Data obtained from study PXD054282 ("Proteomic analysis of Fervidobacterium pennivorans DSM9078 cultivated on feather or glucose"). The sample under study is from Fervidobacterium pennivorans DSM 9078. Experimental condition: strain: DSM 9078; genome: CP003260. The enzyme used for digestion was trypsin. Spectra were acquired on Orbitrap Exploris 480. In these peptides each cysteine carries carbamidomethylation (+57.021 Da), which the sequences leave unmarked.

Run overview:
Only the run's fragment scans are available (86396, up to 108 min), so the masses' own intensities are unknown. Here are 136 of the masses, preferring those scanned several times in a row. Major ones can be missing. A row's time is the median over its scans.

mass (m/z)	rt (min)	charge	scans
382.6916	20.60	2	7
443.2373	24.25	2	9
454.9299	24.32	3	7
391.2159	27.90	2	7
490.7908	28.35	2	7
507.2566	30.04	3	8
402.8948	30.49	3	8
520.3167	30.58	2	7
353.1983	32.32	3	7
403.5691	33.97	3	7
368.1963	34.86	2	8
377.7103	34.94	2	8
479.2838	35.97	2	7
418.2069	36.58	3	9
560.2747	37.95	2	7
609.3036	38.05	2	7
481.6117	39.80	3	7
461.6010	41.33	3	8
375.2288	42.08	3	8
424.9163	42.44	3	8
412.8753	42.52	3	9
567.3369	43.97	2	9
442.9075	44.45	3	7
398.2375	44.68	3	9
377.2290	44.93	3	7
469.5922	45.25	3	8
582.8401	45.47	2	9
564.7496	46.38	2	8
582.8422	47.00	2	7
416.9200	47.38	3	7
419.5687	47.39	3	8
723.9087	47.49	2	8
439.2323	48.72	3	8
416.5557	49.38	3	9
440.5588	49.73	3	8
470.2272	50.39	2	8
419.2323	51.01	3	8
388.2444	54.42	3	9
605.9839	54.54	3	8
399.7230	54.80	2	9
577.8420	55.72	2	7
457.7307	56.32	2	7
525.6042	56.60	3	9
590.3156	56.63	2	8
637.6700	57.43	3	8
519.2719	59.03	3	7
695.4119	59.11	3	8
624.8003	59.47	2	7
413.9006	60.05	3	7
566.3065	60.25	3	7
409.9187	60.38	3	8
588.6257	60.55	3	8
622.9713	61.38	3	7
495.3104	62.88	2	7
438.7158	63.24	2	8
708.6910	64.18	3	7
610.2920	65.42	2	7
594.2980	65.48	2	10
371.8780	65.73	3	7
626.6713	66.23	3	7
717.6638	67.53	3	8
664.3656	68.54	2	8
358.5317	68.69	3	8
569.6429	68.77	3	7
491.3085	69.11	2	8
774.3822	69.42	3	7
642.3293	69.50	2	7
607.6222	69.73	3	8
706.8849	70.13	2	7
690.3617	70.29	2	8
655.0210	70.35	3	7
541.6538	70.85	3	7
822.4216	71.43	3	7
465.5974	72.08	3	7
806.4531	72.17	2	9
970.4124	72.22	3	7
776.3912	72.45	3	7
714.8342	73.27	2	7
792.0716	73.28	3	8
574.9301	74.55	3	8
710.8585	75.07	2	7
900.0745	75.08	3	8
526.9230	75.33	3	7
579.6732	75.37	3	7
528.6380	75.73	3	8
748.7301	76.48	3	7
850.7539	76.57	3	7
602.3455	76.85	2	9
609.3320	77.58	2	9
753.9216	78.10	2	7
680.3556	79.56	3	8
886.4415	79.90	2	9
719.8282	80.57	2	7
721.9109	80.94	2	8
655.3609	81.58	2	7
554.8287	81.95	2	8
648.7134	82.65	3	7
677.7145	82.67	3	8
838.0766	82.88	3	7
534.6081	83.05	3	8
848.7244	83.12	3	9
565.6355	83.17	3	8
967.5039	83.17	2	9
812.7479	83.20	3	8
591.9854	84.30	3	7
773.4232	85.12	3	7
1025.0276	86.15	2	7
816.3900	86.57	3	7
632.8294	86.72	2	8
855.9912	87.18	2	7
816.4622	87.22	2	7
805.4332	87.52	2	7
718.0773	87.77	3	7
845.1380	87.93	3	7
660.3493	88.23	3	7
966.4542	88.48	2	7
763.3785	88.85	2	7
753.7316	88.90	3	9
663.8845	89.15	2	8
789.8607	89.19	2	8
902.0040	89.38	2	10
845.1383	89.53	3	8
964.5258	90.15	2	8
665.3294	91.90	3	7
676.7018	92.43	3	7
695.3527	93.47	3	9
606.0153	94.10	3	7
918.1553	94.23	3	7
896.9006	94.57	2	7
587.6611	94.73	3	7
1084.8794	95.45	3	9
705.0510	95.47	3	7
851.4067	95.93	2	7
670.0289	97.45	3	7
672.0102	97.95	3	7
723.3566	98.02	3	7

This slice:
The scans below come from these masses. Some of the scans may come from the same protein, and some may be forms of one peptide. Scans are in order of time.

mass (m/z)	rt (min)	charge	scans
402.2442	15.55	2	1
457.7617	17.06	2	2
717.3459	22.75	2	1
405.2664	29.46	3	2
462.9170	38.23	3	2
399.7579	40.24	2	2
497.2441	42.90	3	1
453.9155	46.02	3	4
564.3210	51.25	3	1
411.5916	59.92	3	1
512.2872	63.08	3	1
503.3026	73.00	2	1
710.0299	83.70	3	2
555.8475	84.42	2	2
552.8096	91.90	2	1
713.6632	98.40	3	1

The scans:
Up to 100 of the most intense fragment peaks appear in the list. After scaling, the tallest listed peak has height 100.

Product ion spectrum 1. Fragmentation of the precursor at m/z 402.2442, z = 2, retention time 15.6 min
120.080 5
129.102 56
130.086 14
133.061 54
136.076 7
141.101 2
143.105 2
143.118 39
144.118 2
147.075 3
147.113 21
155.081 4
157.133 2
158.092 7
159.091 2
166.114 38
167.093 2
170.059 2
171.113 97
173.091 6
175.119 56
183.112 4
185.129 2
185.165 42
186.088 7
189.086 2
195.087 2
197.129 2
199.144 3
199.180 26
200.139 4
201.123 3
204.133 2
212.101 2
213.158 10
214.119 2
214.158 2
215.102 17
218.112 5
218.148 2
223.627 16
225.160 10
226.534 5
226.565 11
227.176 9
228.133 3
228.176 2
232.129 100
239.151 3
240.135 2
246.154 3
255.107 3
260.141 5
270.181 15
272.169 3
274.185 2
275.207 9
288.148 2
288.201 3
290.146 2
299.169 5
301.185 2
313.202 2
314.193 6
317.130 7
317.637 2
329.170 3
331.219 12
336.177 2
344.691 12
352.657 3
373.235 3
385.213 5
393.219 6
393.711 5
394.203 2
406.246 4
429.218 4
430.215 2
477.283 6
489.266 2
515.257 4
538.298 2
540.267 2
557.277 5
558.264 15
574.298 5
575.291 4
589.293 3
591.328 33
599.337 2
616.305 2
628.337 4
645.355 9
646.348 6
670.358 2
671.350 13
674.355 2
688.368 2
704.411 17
Peptide: VLNAMKK, probability 0.99
Source protein: Transcriptional regulator (Ferpe_0437, H9UAN4)
Interpreted peaks: 129.10 -> y1-18, 130.09 -> y1-17, 147.11 -> y1, 185.17 -> a2, 213.16 -> b2, 275.21 -> y2, 406.25 -> y3, 477.28 -> y4, 574.30 -> y5-17, 591.33 -> y5, 704.41 -> y6

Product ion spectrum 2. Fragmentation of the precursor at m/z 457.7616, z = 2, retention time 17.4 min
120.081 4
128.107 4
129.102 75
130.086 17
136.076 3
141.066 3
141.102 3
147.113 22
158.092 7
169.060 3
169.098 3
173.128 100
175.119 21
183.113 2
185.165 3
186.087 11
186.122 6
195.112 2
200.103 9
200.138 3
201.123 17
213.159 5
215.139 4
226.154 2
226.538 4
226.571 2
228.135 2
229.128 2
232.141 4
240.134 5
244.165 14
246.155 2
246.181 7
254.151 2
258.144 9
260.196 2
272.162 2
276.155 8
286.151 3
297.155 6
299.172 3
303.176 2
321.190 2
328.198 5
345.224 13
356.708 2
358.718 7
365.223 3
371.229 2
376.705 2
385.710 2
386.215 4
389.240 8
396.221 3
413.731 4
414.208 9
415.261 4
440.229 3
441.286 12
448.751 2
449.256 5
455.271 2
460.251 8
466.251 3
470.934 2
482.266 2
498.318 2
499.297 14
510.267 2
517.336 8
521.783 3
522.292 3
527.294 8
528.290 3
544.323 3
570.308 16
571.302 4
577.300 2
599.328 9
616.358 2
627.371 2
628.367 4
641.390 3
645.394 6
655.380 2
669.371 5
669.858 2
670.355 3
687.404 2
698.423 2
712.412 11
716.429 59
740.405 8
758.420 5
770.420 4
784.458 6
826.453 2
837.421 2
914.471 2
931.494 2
Peptide: ANIRDVAR, probability 0.99
Source protein: Transcriptional regulator (Ferpe_0437, H9UAN4)
Interpreted peaks: 158.09 -> a2, 169.06 -> b2-17, 175.12 -> y1, 186.09 -> b2, 229.13 -> y2-17, 246.16 -> y2, 299.17 -> b3, 328.20 -> y3-17, 345.22 -> y3, 356.71 -> y6-17^2, 365.22 -> y6^2, 413.73 -> y7-17^2, 448.75 -> precursor-18^2, 449.26 -> precursor-17^2, 455.27 -> b4, 460.25 -> y4, 570.31 -> b5, 599.33 -> y5-17, 616.36 -> y5, 669.37 -> b6, 712.41 -> y6-17, 740.41 -> b7, 826.45 -> y7-17

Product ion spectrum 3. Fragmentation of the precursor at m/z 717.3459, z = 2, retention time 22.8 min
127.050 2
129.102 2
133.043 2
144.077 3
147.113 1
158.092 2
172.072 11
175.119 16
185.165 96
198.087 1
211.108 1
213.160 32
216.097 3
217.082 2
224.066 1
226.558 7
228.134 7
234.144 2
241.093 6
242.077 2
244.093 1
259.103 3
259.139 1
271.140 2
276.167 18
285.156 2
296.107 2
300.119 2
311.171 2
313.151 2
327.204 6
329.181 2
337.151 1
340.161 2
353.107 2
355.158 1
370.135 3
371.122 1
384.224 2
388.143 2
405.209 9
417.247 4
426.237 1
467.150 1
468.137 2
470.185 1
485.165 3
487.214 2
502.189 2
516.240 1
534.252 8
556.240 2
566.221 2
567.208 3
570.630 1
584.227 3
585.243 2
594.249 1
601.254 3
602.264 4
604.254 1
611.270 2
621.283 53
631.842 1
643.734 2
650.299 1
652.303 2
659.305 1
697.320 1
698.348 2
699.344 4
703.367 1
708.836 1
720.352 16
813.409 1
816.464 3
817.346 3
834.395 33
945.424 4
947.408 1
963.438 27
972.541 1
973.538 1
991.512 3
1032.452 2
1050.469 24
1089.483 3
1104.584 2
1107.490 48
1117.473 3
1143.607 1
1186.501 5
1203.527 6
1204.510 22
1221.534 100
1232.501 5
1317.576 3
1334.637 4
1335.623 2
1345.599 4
Peptide: VINGSENVSEETR, probability 0.99
Source protein: Transcriptional regulator (Ferpe_0437, H9UAN4)
Interpreted peaks: 144.08 -> int NG-28, 158.09 -> y1-17, 172.07 -> int NG, 175.12 -> y1, 185.17 -> a2, 213.16 -> b2, 216.10 -> int EN-28, 217.08 -> int SE, 228.13 -> int IN, 241.09 -> int NGS-18, 244.09 -> int EN, 259.10 -> int NGS, 259.14 -> y2-17, 276.17 -> y2, 285.16 -> int ING, 327.20 -> b3, 384.22 -> b4, 388.14 -> int NGSE, 405.21 -> y3, 516.24 -> y4-18, 534.25 -> y4, 602.26 -> y11-18^2, 604.25 -> y5-17, 611.27 -> y11^2, 621.28 -> y5, 659.31 -> y12-17^2, 697.32 -> b7-17, 708.84 -> precursor-17^2, 720.35 -> y6, 813.41 -> b8, 834.40 -> y7, 945.42 -> y8-18, 963.44 -> y8, 1032.45 -> y9-18, 1050.47 -> y9, 1089.48 -> y10-18, 1107.49 -> y10, 1203.53 -> y11-18, 1204.51 -> y11-17, 1221.53 -> y11

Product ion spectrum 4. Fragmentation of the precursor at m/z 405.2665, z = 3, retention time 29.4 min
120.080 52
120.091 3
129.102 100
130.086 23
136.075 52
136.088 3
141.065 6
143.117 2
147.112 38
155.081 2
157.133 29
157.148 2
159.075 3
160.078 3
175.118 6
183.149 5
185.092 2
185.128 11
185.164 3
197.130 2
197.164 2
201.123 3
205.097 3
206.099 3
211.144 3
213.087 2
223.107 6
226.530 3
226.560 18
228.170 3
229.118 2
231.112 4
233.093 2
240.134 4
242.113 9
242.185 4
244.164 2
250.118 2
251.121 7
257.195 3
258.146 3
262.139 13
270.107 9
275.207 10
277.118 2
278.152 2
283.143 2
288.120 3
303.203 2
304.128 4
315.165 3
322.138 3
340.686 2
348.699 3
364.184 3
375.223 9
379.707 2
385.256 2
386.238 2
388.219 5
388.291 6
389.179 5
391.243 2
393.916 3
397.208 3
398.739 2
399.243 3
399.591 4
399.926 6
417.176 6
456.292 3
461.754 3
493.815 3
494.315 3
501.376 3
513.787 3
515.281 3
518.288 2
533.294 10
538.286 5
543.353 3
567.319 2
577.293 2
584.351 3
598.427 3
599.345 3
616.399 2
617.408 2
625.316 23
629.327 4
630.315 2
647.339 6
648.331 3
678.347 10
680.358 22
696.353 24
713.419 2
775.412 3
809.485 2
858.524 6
Peptide: KVKEILVTGVK, probability 0.60
Source protein: Esterase/lipase (Ferpe_1643, H9UDV8), if the peptide is right
Interpreted peaks: 129.10 -> y1-18, 130.09 -> y1-17, 147.11 -> y1, 211.14 -> b2-17, 228.17 -> b2, 303.20 -> y3, 386.24 -> y4-18, 399.59 -> precursor-17^3, 399.93 -> precursor-17^3 13C, 456.29 -> b8^2, 493.82 -> y9^2, 494.32 -> y9^2 13C, 543.35 -> y10^2, 616.40 -> y6, 858.52 -> y8

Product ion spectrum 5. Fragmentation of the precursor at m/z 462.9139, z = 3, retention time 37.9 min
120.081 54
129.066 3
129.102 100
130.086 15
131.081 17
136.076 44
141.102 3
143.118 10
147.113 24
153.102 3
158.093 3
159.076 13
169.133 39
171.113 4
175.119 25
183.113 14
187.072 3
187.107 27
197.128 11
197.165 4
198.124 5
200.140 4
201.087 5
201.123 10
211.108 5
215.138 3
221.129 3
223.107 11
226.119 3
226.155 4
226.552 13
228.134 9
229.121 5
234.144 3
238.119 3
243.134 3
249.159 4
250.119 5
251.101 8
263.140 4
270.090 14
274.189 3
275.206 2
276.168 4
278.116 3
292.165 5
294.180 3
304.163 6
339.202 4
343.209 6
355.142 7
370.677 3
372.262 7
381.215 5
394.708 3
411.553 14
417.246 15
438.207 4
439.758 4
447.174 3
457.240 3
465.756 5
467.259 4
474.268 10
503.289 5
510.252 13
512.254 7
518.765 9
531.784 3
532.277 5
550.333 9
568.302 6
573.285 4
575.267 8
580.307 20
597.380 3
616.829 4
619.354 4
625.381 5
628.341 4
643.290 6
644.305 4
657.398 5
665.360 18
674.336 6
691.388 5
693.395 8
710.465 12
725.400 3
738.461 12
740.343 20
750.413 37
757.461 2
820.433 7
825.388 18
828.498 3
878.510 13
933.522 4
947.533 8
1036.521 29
Peptide: KLNYKPMMSFK, probability 0.99
Source protein: Transcriptional regulator (Ferpe_0437, H9UAN4)
Interpreted peaks: 120.08 -> imm(F), 129.10 -> y1-18, 130.09 -> y1-17, 136.08 -> imm(Y), 147.11 -> y1, 276.17 -> y2-18, 294.18 -> y2, 339.20 -> b3-17, 370.68 -> y6^2, 381.22 -> y3, 457.24 -> precursor-17^3, 512.25 -> y4, 573.29 -> y9^2, 643.29 -> y5, 740.34 -> y6

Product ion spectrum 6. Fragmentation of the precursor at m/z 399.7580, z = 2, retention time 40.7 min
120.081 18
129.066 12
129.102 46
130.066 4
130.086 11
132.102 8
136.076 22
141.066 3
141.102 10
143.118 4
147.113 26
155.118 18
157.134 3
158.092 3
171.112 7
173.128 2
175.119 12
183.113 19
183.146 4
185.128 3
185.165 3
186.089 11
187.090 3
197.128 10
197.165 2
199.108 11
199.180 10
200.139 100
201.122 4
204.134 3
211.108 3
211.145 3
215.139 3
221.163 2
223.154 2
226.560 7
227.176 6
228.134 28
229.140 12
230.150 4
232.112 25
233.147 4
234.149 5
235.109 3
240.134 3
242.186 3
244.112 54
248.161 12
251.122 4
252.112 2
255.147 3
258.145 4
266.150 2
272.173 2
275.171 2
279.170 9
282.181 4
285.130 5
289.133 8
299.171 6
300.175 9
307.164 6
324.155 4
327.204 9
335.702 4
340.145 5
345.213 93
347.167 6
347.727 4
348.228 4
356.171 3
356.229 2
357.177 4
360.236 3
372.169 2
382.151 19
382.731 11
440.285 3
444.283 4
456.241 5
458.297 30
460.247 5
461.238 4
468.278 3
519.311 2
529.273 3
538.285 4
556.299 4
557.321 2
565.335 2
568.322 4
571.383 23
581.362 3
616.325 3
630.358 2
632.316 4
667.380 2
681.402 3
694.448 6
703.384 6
Peptide: NIILPTK, probability 0.98
Source protein: Transcriptional regulator (Ferpe_0437, H9UAN4)
Interpreted peaks: 129.10 -> y1-18, 130.09 -> y1-17, 147.11 -> y1, 200.14 -> a2, 211.11 -> b2-17, 228.13 -> b2, 230.15 -> y2-18, 248.16 -> y2, 327.20 -> y3-18, 345.21 -> y3, 440.29 -> y4-18, 458.30 -> y4, 571.38 -> y5

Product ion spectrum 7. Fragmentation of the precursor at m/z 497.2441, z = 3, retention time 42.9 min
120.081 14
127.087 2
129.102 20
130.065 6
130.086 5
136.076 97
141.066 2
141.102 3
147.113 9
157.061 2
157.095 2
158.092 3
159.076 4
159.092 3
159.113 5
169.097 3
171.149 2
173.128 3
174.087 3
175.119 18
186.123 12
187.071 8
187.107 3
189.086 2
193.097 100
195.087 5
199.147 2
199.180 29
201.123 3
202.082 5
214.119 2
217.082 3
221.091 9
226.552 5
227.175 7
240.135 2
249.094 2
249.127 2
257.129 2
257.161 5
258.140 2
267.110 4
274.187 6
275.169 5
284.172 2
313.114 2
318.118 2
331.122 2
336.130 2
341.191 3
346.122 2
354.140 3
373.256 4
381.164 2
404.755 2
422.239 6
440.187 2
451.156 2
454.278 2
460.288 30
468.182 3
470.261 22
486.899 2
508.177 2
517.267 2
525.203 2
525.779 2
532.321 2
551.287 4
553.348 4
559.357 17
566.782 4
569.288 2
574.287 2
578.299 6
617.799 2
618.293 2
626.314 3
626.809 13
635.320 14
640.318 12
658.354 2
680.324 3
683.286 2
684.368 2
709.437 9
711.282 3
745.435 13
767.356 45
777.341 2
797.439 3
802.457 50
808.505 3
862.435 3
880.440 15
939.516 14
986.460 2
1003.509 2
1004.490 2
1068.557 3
Peptide: GYNSEHGWVSVVR, probability 0.99
Source protein: Transcriptional regulator (Ferpe_0437, H9UAN4)
Interpreted peaks: 136.08 -> imm(Y), 158.09 -> y1-17, 159.09 -> imm(W), 159.11 -> int VS-28, 169.10 -> int VS-18, 174.09 -> int NS-28, 175.12 -> y1, 187.11 -> int VS, 189.09 -> int SE-28, 193.10 -> a2, 195.09 -> int HG, 202.08 -> int NS, 217.08 -> int SE, 221.09 -> b2, 257.16 -> y2-17, 267.11 -> int EH, 274.19 -> y2, 313.11 -> int NSE-18, 331.12 -> int NSE, 336.13 -> int SEH-18, 354.14 -> int SEH, 373.26 -> y3, 381.16 -> int HGW, 460.29 -> y4, 468.18 -> int NSEH, 470.26 -> y8^2, 525.78 -> y9-18^2, 559.36 -> y5, 569.29 -> y10-18^2, 578.30 -> y10^2, 626.31 -> y11-18^2, 626.81 -> y11-17^2, 635.32 -> y11^2, 745.44 -> y6, 802.46 -> y7, 939.52 -> y8, 1068.56 -> y9
Another precursor seems to contribute: ILSEEFGAK, charge 2, m/z 497.27; its peaks: 147.11 -> y1, 227.18 -> b2, 275.17 -> y3, 422.24 -> y4, 680.32 -> y6, 767.36 -> y7, 880.44 -> y8

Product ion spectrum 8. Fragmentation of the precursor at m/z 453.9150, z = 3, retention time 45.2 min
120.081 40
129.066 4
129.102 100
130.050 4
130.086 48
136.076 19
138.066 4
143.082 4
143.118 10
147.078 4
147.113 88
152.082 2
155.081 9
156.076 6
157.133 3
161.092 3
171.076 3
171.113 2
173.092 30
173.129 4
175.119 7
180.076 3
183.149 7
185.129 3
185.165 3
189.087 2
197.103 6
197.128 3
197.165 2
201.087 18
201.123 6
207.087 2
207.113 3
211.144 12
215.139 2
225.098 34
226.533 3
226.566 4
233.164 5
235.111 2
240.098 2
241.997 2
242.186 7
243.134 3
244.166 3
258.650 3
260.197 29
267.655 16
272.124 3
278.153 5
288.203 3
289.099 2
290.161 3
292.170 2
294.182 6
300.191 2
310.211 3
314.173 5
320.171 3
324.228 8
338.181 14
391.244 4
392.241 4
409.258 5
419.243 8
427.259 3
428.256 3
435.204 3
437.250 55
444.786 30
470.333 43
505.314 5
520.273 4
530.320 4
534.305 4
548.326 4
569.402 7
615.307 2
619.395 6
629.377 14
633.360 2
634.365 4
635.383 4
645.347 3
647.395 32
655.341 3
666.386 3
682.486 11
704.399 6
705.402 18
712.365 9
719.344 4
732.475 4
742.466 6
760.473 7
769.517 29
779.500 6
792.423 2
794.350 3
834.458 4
Peptide: KLDYKPSFSFK, probability 0.99
Source protein: a variant or close relative of Transcriptional regulator (Ferpe_0437, H9UAN4)
Interpreted peaks: 120.08 -> imm(F), 129.10 -> y1-18, 130.09 -> y1-17, 136.08 -> imm(Y), 147.11 -> y1, 242.19 -> b2, 294.18 -> y2, 520.27 -> b4, 615.31 -> y5, 712.37 -> y6
Another precursor seems to contribute: HSIVPLLK, charge 2, m/z 453.79; its peaks: 225.10 -> b2, 260.20 -> y2, 338.18 -> b3, 437.25 -> b4, 470.33 -> y4, 534.31 -> b5, 569.40 -> y5, 682.49 -> y6, 760.47 -> b7, 769.52 -> y7

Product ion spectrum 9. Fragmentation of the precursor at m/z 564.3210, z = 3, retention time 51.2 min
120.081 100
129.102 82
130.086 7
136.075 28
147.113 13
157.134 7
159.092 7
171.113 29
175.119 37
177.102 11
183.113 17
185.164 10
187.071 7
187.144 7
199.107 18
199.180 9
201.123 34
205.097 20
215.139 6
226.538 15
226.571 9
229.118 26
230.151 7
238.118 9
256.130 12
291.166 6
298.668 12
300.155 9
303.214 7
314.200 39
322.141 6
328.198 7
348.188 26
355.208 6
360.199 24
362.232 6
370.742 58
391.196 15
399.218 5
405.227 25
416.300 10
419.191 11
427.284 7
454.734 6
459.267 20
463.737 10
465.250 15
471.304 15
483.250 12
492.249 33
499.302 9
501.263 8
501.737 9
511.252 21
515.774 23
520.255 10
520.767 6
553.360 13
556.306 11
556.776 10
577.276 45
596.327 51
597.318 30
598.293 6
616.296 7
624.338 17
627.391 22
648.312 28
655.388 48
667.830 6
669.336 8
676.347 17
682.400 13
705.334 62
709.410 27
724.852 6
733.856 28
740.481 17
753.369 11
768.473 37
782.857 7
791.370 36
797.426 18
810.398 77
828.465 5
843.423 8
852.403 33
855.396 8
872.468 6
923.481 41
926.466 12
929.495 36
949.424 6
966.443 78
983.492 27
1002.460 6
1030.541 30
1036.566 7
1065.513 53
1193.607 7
Peptide: RKVDGVILGELYGGSK, probability 0.99
Source protein: Transcriptional regulator (Ferpe_0437, H9UAN4)
Interpreted peaks: 129.10 -> y1-18, 130.09 -> y1-17, 136.08 -> imm(Y), 147.11 -> y1, 256.13 -> y5^2, 291.17 -> y3, 328.20 -> b6^2, 348.19 -> y4, 471.30 -> a4, 499.30 -> b4, 511.25 -> y5, 624.34 -> y6, 627.39 -> a6, 655.39 -> b6, 740.48 -> a7, 768.47 -> b7, 810.40 -> y8, 923.48 -> y9, 1036.57 -> y10

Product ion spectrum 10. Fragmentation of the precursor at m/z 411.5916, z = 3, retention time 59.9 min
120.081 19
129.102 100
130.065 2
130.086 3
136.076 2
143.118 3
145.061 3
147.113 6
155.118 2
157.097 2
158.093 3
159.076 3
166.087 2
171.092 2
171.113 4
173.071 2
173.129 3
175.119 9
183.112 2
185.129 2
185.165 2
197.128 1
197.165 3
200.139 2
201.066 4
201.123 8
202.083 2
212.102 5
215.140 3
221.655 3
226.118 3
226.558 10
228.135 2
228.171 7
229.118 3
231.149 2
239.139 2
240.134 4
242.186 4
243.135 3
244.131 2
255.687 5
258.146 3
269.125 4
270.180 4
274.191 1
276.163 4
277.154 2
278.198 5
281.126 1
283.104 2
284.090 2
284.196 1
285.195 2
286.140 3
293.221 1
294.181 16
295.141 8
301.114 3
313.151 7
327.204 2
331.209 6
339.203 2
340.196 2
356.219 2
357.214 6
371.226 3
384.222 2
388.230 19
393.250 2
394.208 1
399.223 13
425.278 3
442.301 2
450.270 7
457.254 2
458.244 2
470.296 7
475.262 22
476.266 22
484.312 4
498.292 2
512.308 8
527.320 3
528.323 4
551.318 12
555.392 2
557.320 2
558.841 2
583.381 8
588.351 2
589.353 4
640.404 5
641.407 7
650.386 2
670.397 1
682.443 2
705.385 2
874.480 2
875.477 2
Peptide: VKEILVTGVKF, probability 0.99
Source protein: Esterase/lipase (Ferpe_1643, H9UDV8)
Interpreted peaks: 120.08 -> imm(F), 166.09 -> y1, 197.13 -> y3^2, 228.17 -> b2, 276.16 -> y5^2, 277.15 -> y2-17, 294.18 -> y2, 339.20 -> b3-18, 357.21 -> b3, 393.25 -> y3, 442.30 -> a4, 450.27 -> y4, 470.30 -> b4, 551.32 -> y5, 558.84 -> y10-17^2, 583.38 -> b5, 650.39 -> y6, 682.44 -> b6

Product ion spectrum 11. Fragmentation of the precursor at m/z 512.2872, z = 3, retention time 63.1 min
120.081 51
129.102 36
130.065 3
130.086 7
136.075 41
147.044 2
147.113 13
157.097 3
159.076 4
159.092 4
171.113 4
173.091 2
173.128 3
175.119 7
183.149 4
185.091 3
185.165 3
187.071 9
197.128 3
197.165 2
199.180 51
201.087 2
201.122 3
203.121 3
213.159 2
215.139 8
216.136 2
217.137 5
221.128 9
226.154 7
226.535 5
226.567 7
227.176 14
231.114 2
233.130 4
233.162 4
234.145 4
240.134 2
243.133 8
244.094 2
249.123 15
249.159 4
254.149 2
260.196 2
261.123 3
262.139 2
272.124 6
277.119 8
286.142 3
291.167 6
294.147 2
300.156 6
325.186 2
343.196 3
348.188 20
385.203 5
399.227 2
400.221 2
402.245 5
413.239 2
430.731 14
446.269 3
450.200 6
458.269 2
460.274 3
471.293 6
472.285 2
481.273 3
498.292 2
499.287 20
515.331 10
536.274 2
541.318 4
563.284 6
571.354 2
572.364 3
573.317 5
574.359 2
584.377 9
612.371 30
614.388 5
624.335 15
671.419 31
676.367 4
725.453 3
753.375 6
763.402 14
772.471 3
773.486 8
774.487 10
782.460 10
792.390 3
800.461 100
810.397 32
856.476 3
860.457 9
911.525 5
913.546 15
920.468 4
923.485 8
Compared with scan 9, the neutral mass is about 156.10 Da lighter. Recurring here: that scan's y1, y3, y4, y6, y8 and y9. Moved by the same mass: scan 9's b4 to 343.20 (b3 here), b6 to 499.29 (b5 here), b7 to 612.37 (b6 here).
Peptide: KVDGVILGELYGGSK, probability 0.99
Source protein: Transcriptional regulator (Ferpe_0437, H9UAN4)
Interpreted peaks: 129.10 -> y1-18, 130.09 -> y1-17, 136.08 -> imm(Y), 147.11 -> y1, 216.14 -> y2-18, 234.15 -> y2, 272.12 -> int VDG, 291.17 -> y3, 300.16 -> int LGE, 325.19 -> b3-18, 343.20 -> b3, 348.19 -> y4, 400.22 -> b4, 413.24 -> int ILGE, 471.29 -> a5, 481.27 -> b5-18, 499.29 -> b5, 584.38 -> a6, 612.37 -> b6, 624.34 -> y6, 725.45 -> b7, 753.38 -> y7, 792.39 -> y8-18, 810.40 -> y8, 911.53 -> b9, 923.49 -> y9

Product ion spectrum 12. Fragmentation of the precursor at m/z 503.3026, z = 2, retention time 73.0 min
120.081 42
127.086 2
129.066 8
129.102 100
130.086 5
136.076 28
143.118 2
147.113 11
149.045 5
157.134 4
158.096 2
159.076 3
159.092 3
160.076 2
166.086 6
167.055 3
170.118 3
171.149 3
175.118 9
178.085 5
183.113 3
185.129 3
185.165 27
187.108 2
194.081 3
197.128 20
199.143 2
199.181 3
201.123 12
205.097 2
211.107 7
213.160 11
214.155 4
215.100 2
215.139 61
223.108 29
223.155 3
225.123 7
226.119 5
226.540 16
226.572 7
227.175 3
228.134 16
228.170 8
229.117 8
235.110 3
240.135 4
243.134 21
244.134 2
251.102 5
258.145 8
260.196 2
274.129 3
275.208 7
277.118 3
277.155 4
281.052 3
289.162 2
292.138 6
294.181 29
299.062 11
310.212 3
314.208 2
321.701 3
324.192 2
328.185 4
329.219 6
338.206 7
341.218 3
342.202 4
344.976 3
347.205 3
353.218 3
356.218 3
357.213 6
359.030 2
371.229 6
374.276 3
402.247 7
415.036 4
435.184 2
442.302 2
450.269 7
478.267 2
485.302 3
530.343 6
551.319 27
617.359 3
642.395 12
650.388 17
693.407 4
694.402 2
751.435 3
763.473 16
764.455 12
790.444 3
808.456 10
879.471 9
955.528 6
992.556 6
Against scan 10, this peptide measures about 227.16 Da lighter. Recurring here: that scan's y1, y2, y4, y5 and y6. Moved by the same mass: that scan's b4 to 243.13 (b2 here), b5 to 356.22 (b3 here).
Peptide: EILVTGVKF, probability 0.99
Source protein: Esterase/lipase (Ferpe_1643, H9UDV8)
Interpreted peaks: 120.08 -> imm(F), 166.09 -> y1, 215.14 -> a2, 225.12 -> b2-18, 240.14 -> int VTG-18, 243.13 -> b2, 258.15 -> int VTG, 277.16 -> y2-17, 294.18 -> y2, 314.21 -> int LVT, 338.21 -> b3-18, 356.22 -> b3, 357.21 -> int VTGV, 371.23 -> int LVTG, 450.27 -> y4, 551.32 -> y5, 650.39 -> y6, 763.47 -> y7
Another precursor seems to contribute: VQLVDFGTFEVKK, charge 3, m/z 503.95; its peaks: 147.11 -> y1, 228.13 -> b2, 275.21 -> y2, 341.22 -> b3, 374.28 -> y3, 751.44 -> y6, 808.46 -> y7, 955.53 -> y8

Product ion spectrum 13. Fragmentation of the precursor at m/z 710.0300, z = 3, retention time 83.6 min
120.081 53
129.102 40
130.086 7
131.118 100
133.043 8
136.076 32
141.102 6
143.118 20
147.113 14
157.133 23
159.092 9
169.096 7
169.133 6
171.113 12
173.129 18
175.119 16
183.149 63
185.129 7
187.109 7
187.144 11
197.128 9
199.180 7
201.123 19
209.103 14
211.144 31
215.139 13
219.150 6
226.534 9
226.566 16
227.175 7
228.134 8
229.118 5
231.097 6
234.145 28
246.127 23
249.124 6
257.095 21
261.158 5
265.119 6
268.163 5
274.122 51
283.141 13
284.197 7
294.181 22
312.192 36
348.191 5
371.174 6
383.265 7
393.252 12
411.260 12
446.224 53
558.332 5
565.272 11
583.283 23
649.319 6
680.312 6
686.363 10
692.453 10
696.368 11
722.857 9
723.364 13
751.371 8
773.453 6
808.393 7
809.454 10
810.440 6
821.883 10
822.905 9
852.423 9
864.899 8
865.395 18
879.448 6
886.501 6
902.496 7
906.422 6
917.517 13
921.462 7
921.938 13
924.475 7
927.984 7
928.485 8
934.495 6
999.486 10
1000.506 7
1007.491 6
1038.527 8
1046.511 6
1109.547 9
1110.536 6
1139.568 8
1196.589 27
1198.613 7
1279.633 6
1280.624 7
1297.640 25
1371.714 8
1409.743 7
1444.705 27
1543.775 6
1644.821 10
Peptide: LCPITVFTGTNDLLHPDSK, probability 0.99
Source protein: Esterase/lipase (Ferpe_1643, H9UDV8)
Interpreted peaks: 120.08 -> imm(F), 129.10 -> y1-18, 130.09 -> y1-17, 133.04 -> imm(C(cam)), 147.11 -> y1, 234.15 -> y2, 246.13 -> a2, 274.12 -> b2, 283.14 -> y5-18^2, 294.18 -> int PIT-18, 312.19 -> int PIT, 348.19 -> int TVF, 371.17 -> b3, 411.26 -> int PITV, 446.22 -> y4, 558.33 -> int PITVF, 565.27 -> y5-18, 583.28 -> y5, 649.32 -> y12^2, 696.37 -> y6, 722.86 -> y13^2, 723.36 -> y13^2 13C, 809.45 -> y7, 924.48 -> y8, 927.98 -> y17^2, 928.49 -> y17^2 13C, 999.49 -> y18-17^2, 1038.53 -> y9, 1139.57 -> y10, 1196.59 -> y11, 1279.63 -> y12-18, 1297.64 -> y12, 1444.71 -> y13, 1543.78 -> y14, 1644.82 -> y15

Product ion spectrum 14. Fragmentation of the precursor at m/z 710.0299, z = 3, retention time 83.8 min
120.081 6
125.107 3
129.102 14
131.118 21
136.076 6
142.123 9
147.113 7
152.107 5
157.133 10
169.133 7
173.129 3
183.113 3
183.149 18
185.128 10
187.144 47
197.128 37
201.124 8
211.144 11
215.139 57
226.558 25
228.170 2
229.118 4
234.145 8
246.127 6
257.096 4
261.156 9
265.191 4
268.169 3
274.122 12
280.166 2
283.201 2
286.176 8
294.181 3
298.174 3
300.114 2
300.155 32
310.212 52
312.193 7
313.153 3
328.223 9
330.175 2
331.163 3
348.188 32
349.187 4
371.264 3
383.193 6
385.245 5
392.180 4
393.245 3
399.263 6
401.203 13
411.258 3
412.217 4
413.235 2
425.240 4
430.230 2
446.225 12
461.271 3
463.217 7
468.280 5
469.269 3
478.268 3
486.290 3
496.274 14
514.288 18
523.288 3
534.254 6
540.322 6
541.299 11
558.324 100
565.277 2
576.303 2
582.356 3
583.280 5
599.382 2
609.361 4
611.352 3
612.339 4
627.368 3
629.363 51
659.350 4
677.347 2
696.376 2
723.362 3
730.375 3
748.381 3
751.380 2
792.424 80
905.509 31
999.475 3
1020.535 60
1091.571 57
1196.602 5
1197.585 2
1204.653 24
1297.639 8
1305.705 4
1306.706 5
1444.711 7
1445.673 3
The same precursor as scan 13 and at about the same time. The peaks in common include that scan's b2, y1, y2, y4, y5, y11, y12 and y13.
Peptide: LCPITVFTGTNDLLHPDSK, probability 0.90
Source protein: Esterase/lipase (Ferpe_1643, H9UDV8)
Interpreted peaks: 120.08 -> imm(F), 129.10 -> y1-18, 147.11 -> y1, 234.15 -> y2, 246.13 -> a2, 274.12 -> b2, 331.16 -> y3-18, 446.23 -> y4, 565.28 -> y5-18, 583.28 -> y5, 792.42 -> y7-17, 1196.60 -> y11, 1297.64 -> y12, 1444.71 -> y13
Another precursor seems to contribute: LTLADIYAPISNK, charge 2, m/z 709.90; its peaks: 215.14 -> b2, 261.16 -> y2, 328.22 -> b3, 348.19 -> y3, 399.26 -> b4, 461.27 -> y4, 514.29 -> b5, 558.32 -> y5, 627.37 -> b6, 629.36 -> y6, 905.51 -> y8, 1020.54 -> y9, 1091.57 -> y10, 1204.65 -> y11, 1305.71 -> y12

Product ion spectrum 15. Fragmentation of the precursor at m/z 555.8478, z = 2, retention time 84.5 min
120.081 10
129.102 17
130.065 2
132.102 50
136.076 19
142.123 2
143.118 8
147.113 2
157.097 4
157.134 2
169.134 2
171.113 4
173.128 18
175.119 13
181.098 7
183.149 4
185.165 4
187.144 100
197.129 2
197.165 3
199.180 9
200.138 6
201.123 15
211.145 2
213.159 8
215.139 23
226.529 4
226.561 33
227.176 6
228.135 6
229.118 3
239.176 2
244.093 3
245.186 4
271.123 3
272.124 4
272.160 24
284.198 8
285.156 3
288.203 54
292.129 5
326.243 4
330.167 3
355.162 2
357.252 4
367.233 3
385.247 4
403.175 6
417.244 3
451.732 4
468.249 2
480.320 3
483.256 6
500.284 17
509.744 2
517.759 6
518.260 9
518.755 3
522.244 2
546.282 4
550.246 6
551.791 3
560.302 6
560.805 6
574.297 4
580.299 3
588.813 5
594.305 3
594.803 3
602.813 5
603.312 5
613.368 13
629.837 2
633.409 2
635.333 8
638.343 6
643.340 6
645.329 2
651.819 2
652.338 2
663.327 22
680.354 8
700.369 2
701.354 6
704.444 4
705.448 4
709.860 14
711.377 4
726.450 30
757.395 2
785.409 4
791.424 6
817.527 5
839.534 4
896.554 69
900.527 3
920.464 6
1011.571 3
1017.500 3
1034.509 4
Peptide: TIGILIPDIR, probability 0.99
Source protein: Transcriptional regulator (Ferpe_0437, H9UAN4)
Interpreted peaks: 143.12 -> int IG-28, 171.11 -> int IG, 175.12 -> y1, 183.15 -> int IP-28, 187.14 -> a2, 197.13 -> b2-18, 199.18 -> int IL-28, 201.12 -> int DI-28, 211.15 -> int IP, 215.14 -> b2, 227.18 -> int IL, 229.12 -> int DI, 272.16 -> b3, 284.20 -> int IGI, 288.20 -> y2, 357.25 -> a4, 367.23 -> b4-18, 385.25 -> b4, 480.32 -> b5-18, 483.26 -> y4-17, 500.28 -> y4, 613.37 -> y5, 726.45 -> y6, 839.53 -> y7, 896.55 -> y8

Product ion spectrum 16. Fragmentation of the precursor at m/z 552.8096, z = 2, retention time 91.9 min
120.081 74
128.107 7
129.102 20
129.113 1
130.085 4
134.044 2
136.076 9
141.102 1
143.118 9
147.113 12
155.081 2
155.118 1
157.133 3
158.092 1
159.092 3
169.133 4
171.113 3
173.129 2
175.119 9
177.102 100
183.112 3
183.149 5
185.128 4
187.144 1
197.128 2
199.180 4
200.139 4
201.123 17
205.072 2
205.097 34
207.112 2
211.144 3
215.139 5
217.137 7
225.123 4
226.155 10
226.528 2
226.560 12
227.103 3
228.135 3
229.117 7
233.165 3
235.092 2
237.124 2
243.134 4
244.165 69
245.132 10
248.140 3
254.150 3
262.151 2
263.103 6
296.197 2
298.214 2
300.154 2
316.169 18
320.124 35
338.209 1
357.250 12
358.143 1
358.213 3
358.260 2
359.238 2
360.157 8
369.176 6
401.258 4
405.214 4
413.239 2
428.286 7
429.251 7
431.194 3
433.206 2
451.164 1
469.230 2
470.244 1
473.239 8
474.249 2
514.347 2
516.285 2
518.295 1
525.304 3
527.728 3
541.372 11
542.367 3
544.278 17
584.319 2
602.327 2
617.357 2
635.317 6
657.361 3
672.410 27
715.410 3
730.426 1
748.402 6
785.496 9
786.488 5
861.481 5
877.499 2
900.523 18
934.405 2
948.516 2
Peptide: GFDIMLALPK, probability 0.99
Source protein: Transcriptional regulator (Ferpe_0437, H9UAN4)
Interpreted peaks: 120.08 -> imm(F), 129.10 -> y1-18, 130.09 -> y1-17, 147.11 -> y1, 157.13 -> int LA-28, 177.10 -> a2, 183.15 -> int LP-28, 185.13 -> int LA, 201.12 -> int DI-28, 205.10 -> b2, 211.14 -> int LP, 217.14 -> int IM-28, 226.16 -> y2-18, 229.12 -> int DI, 244.17 -> y2, 245.13 -> int IM, 263.10 -> int FD, 298.21 -> int LAL, 316.17 -> int MLA, 320.12 -> b3, 357.25 -> y3, 358.21 -> int IML, 360.16 -> int DIM, 405.21 -> a4, 428.29 -> y4, 429.25 -> int IMLA, 433.21 -> b4, 473.24 -> int DIML, 541.37 -> y5, 672.41 -> y6, 785.50 -> y7, 900.52 -> y8

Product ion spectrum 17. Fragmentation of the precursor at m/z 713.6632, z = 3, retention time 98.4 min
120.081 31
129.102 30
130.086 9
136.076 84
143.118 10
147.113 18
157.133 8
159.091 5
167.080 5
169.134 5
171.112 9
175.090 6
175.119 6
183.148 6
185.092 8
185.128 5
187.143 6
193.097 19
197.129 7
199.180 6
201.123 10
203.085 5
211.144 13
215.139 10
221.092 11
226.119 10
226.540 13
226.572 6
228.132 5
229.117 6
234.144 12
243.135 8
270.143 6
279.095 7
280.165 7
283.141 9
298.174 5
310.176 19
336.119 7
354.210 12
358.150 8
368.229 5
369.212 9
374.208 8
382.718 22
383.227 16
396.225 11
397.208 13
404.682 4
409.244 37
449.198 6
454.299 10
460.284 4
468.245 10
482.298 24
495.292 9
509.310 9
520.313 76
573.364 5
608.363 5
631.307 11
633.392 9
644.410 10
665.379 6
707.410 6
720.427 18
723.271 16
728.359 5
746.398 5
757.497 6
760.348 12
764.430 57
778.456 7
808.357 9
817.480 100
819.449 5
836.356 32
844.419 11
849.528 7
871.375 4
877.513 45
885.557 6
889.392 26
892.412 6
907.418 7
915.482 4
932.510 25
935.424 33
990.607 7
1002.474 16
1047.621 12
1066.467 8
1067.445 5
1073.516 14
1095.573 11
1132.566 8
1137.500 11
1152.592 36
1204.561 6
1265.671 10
Peptide: GYHYSDIVMAIEEYAYSK, probability 0.99
Source protein: Transcriptional regulator (Ferpe_0437, H9UAN4)
Interpreted peaks: 129.10 -> y1-18, 130.09 -> y1-17, 136.08 -> imm(Y), 147.11 -> y1, 193.10 -> a2, 221.09 -> b2, 234.14 -> y2, 358.15 -> b3, 397.21 -> y3, 468.25 -> y4, 631.31 -> y5, 723.27 -> b6, 760.35 -> y6, 808.36 -> a7, 836.36 -> b7, 871.38 -> y7-18, 889.39 -> y7, 935.42 -> b8, 1002.47 -> y8, 1066.47 -> b9, 1073.52 -> y9, 1137.50 -> b10, 1204.56 -> y10

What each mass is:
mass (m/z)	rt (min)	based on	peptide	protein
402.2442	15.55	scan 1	VLNAMKK	Transcriptional regulator (H9UAN4)
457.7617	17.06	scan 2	ANIRDVAR	Transcriptional regulator (H9UAN4)
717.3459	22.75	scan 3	VINGSENVSEETR	Transcriptional regulator (H9UAN4)
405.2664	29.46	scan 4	KVKEILVTGVK (uncertain)	Esterase/lipase (H9UDV8), if the peptide is right
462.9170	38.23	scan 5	KLNYKPMMSFK	Transcriptional regulator (H9UAN4)
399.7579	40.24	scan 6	NIILPTK	Transcriptional regulator (H9UAN4)
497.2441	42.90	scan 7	GYNSEHGWVSVVR	Transcriptional regulator (H9UAN4)
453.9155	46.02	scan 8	KLDYKPSFSFK	a variant or close relative of Transcriptional regulator (H9UAN4)
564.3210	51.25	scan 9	RKVDGVILGELYGGSK	Transcriptional regulator (H9UAN4)
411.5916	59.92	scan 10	VKEILVTGVKF	Esterase/lipase (H9UDV8)
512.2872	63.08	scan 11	KVDGVILGELYGGSK	Transcriptional regulator (H9UAN4)
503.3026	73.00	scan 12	EILVTGVKF	Esterase/lipase (H9UDV8)
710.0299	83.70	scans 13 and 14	LCPITVFTGTNDLLHPDSK	Esterase/lipase (H9UDV8)
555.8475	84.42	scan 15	TIGILIPDIR	Transcriptional regulator (H9UAN4)
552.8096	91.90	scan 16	GFDIMLALPK	Transcriptional regulator (H9UAN4)
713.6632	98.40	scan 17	GYHYSDIVMAIEEYAYSK	Transcriptional regulator (H9UAN4)

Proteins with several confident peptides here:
- Scans 1, 2, 3, 5, 6, 7, 8, 9, 11, 15, 16 and 17: 12 peptides of Transcriptional regulator (Ferpe_0437, H9UAN4) or of its close relatives.
- Scans 10, 12, 13 and 14: 3 peptides of Esterase/lipase (Ferpe_1643, H9UDV8). These scans cover residues 231-249 and 290-300 of its 300 residues. Scan 4 may belong here too.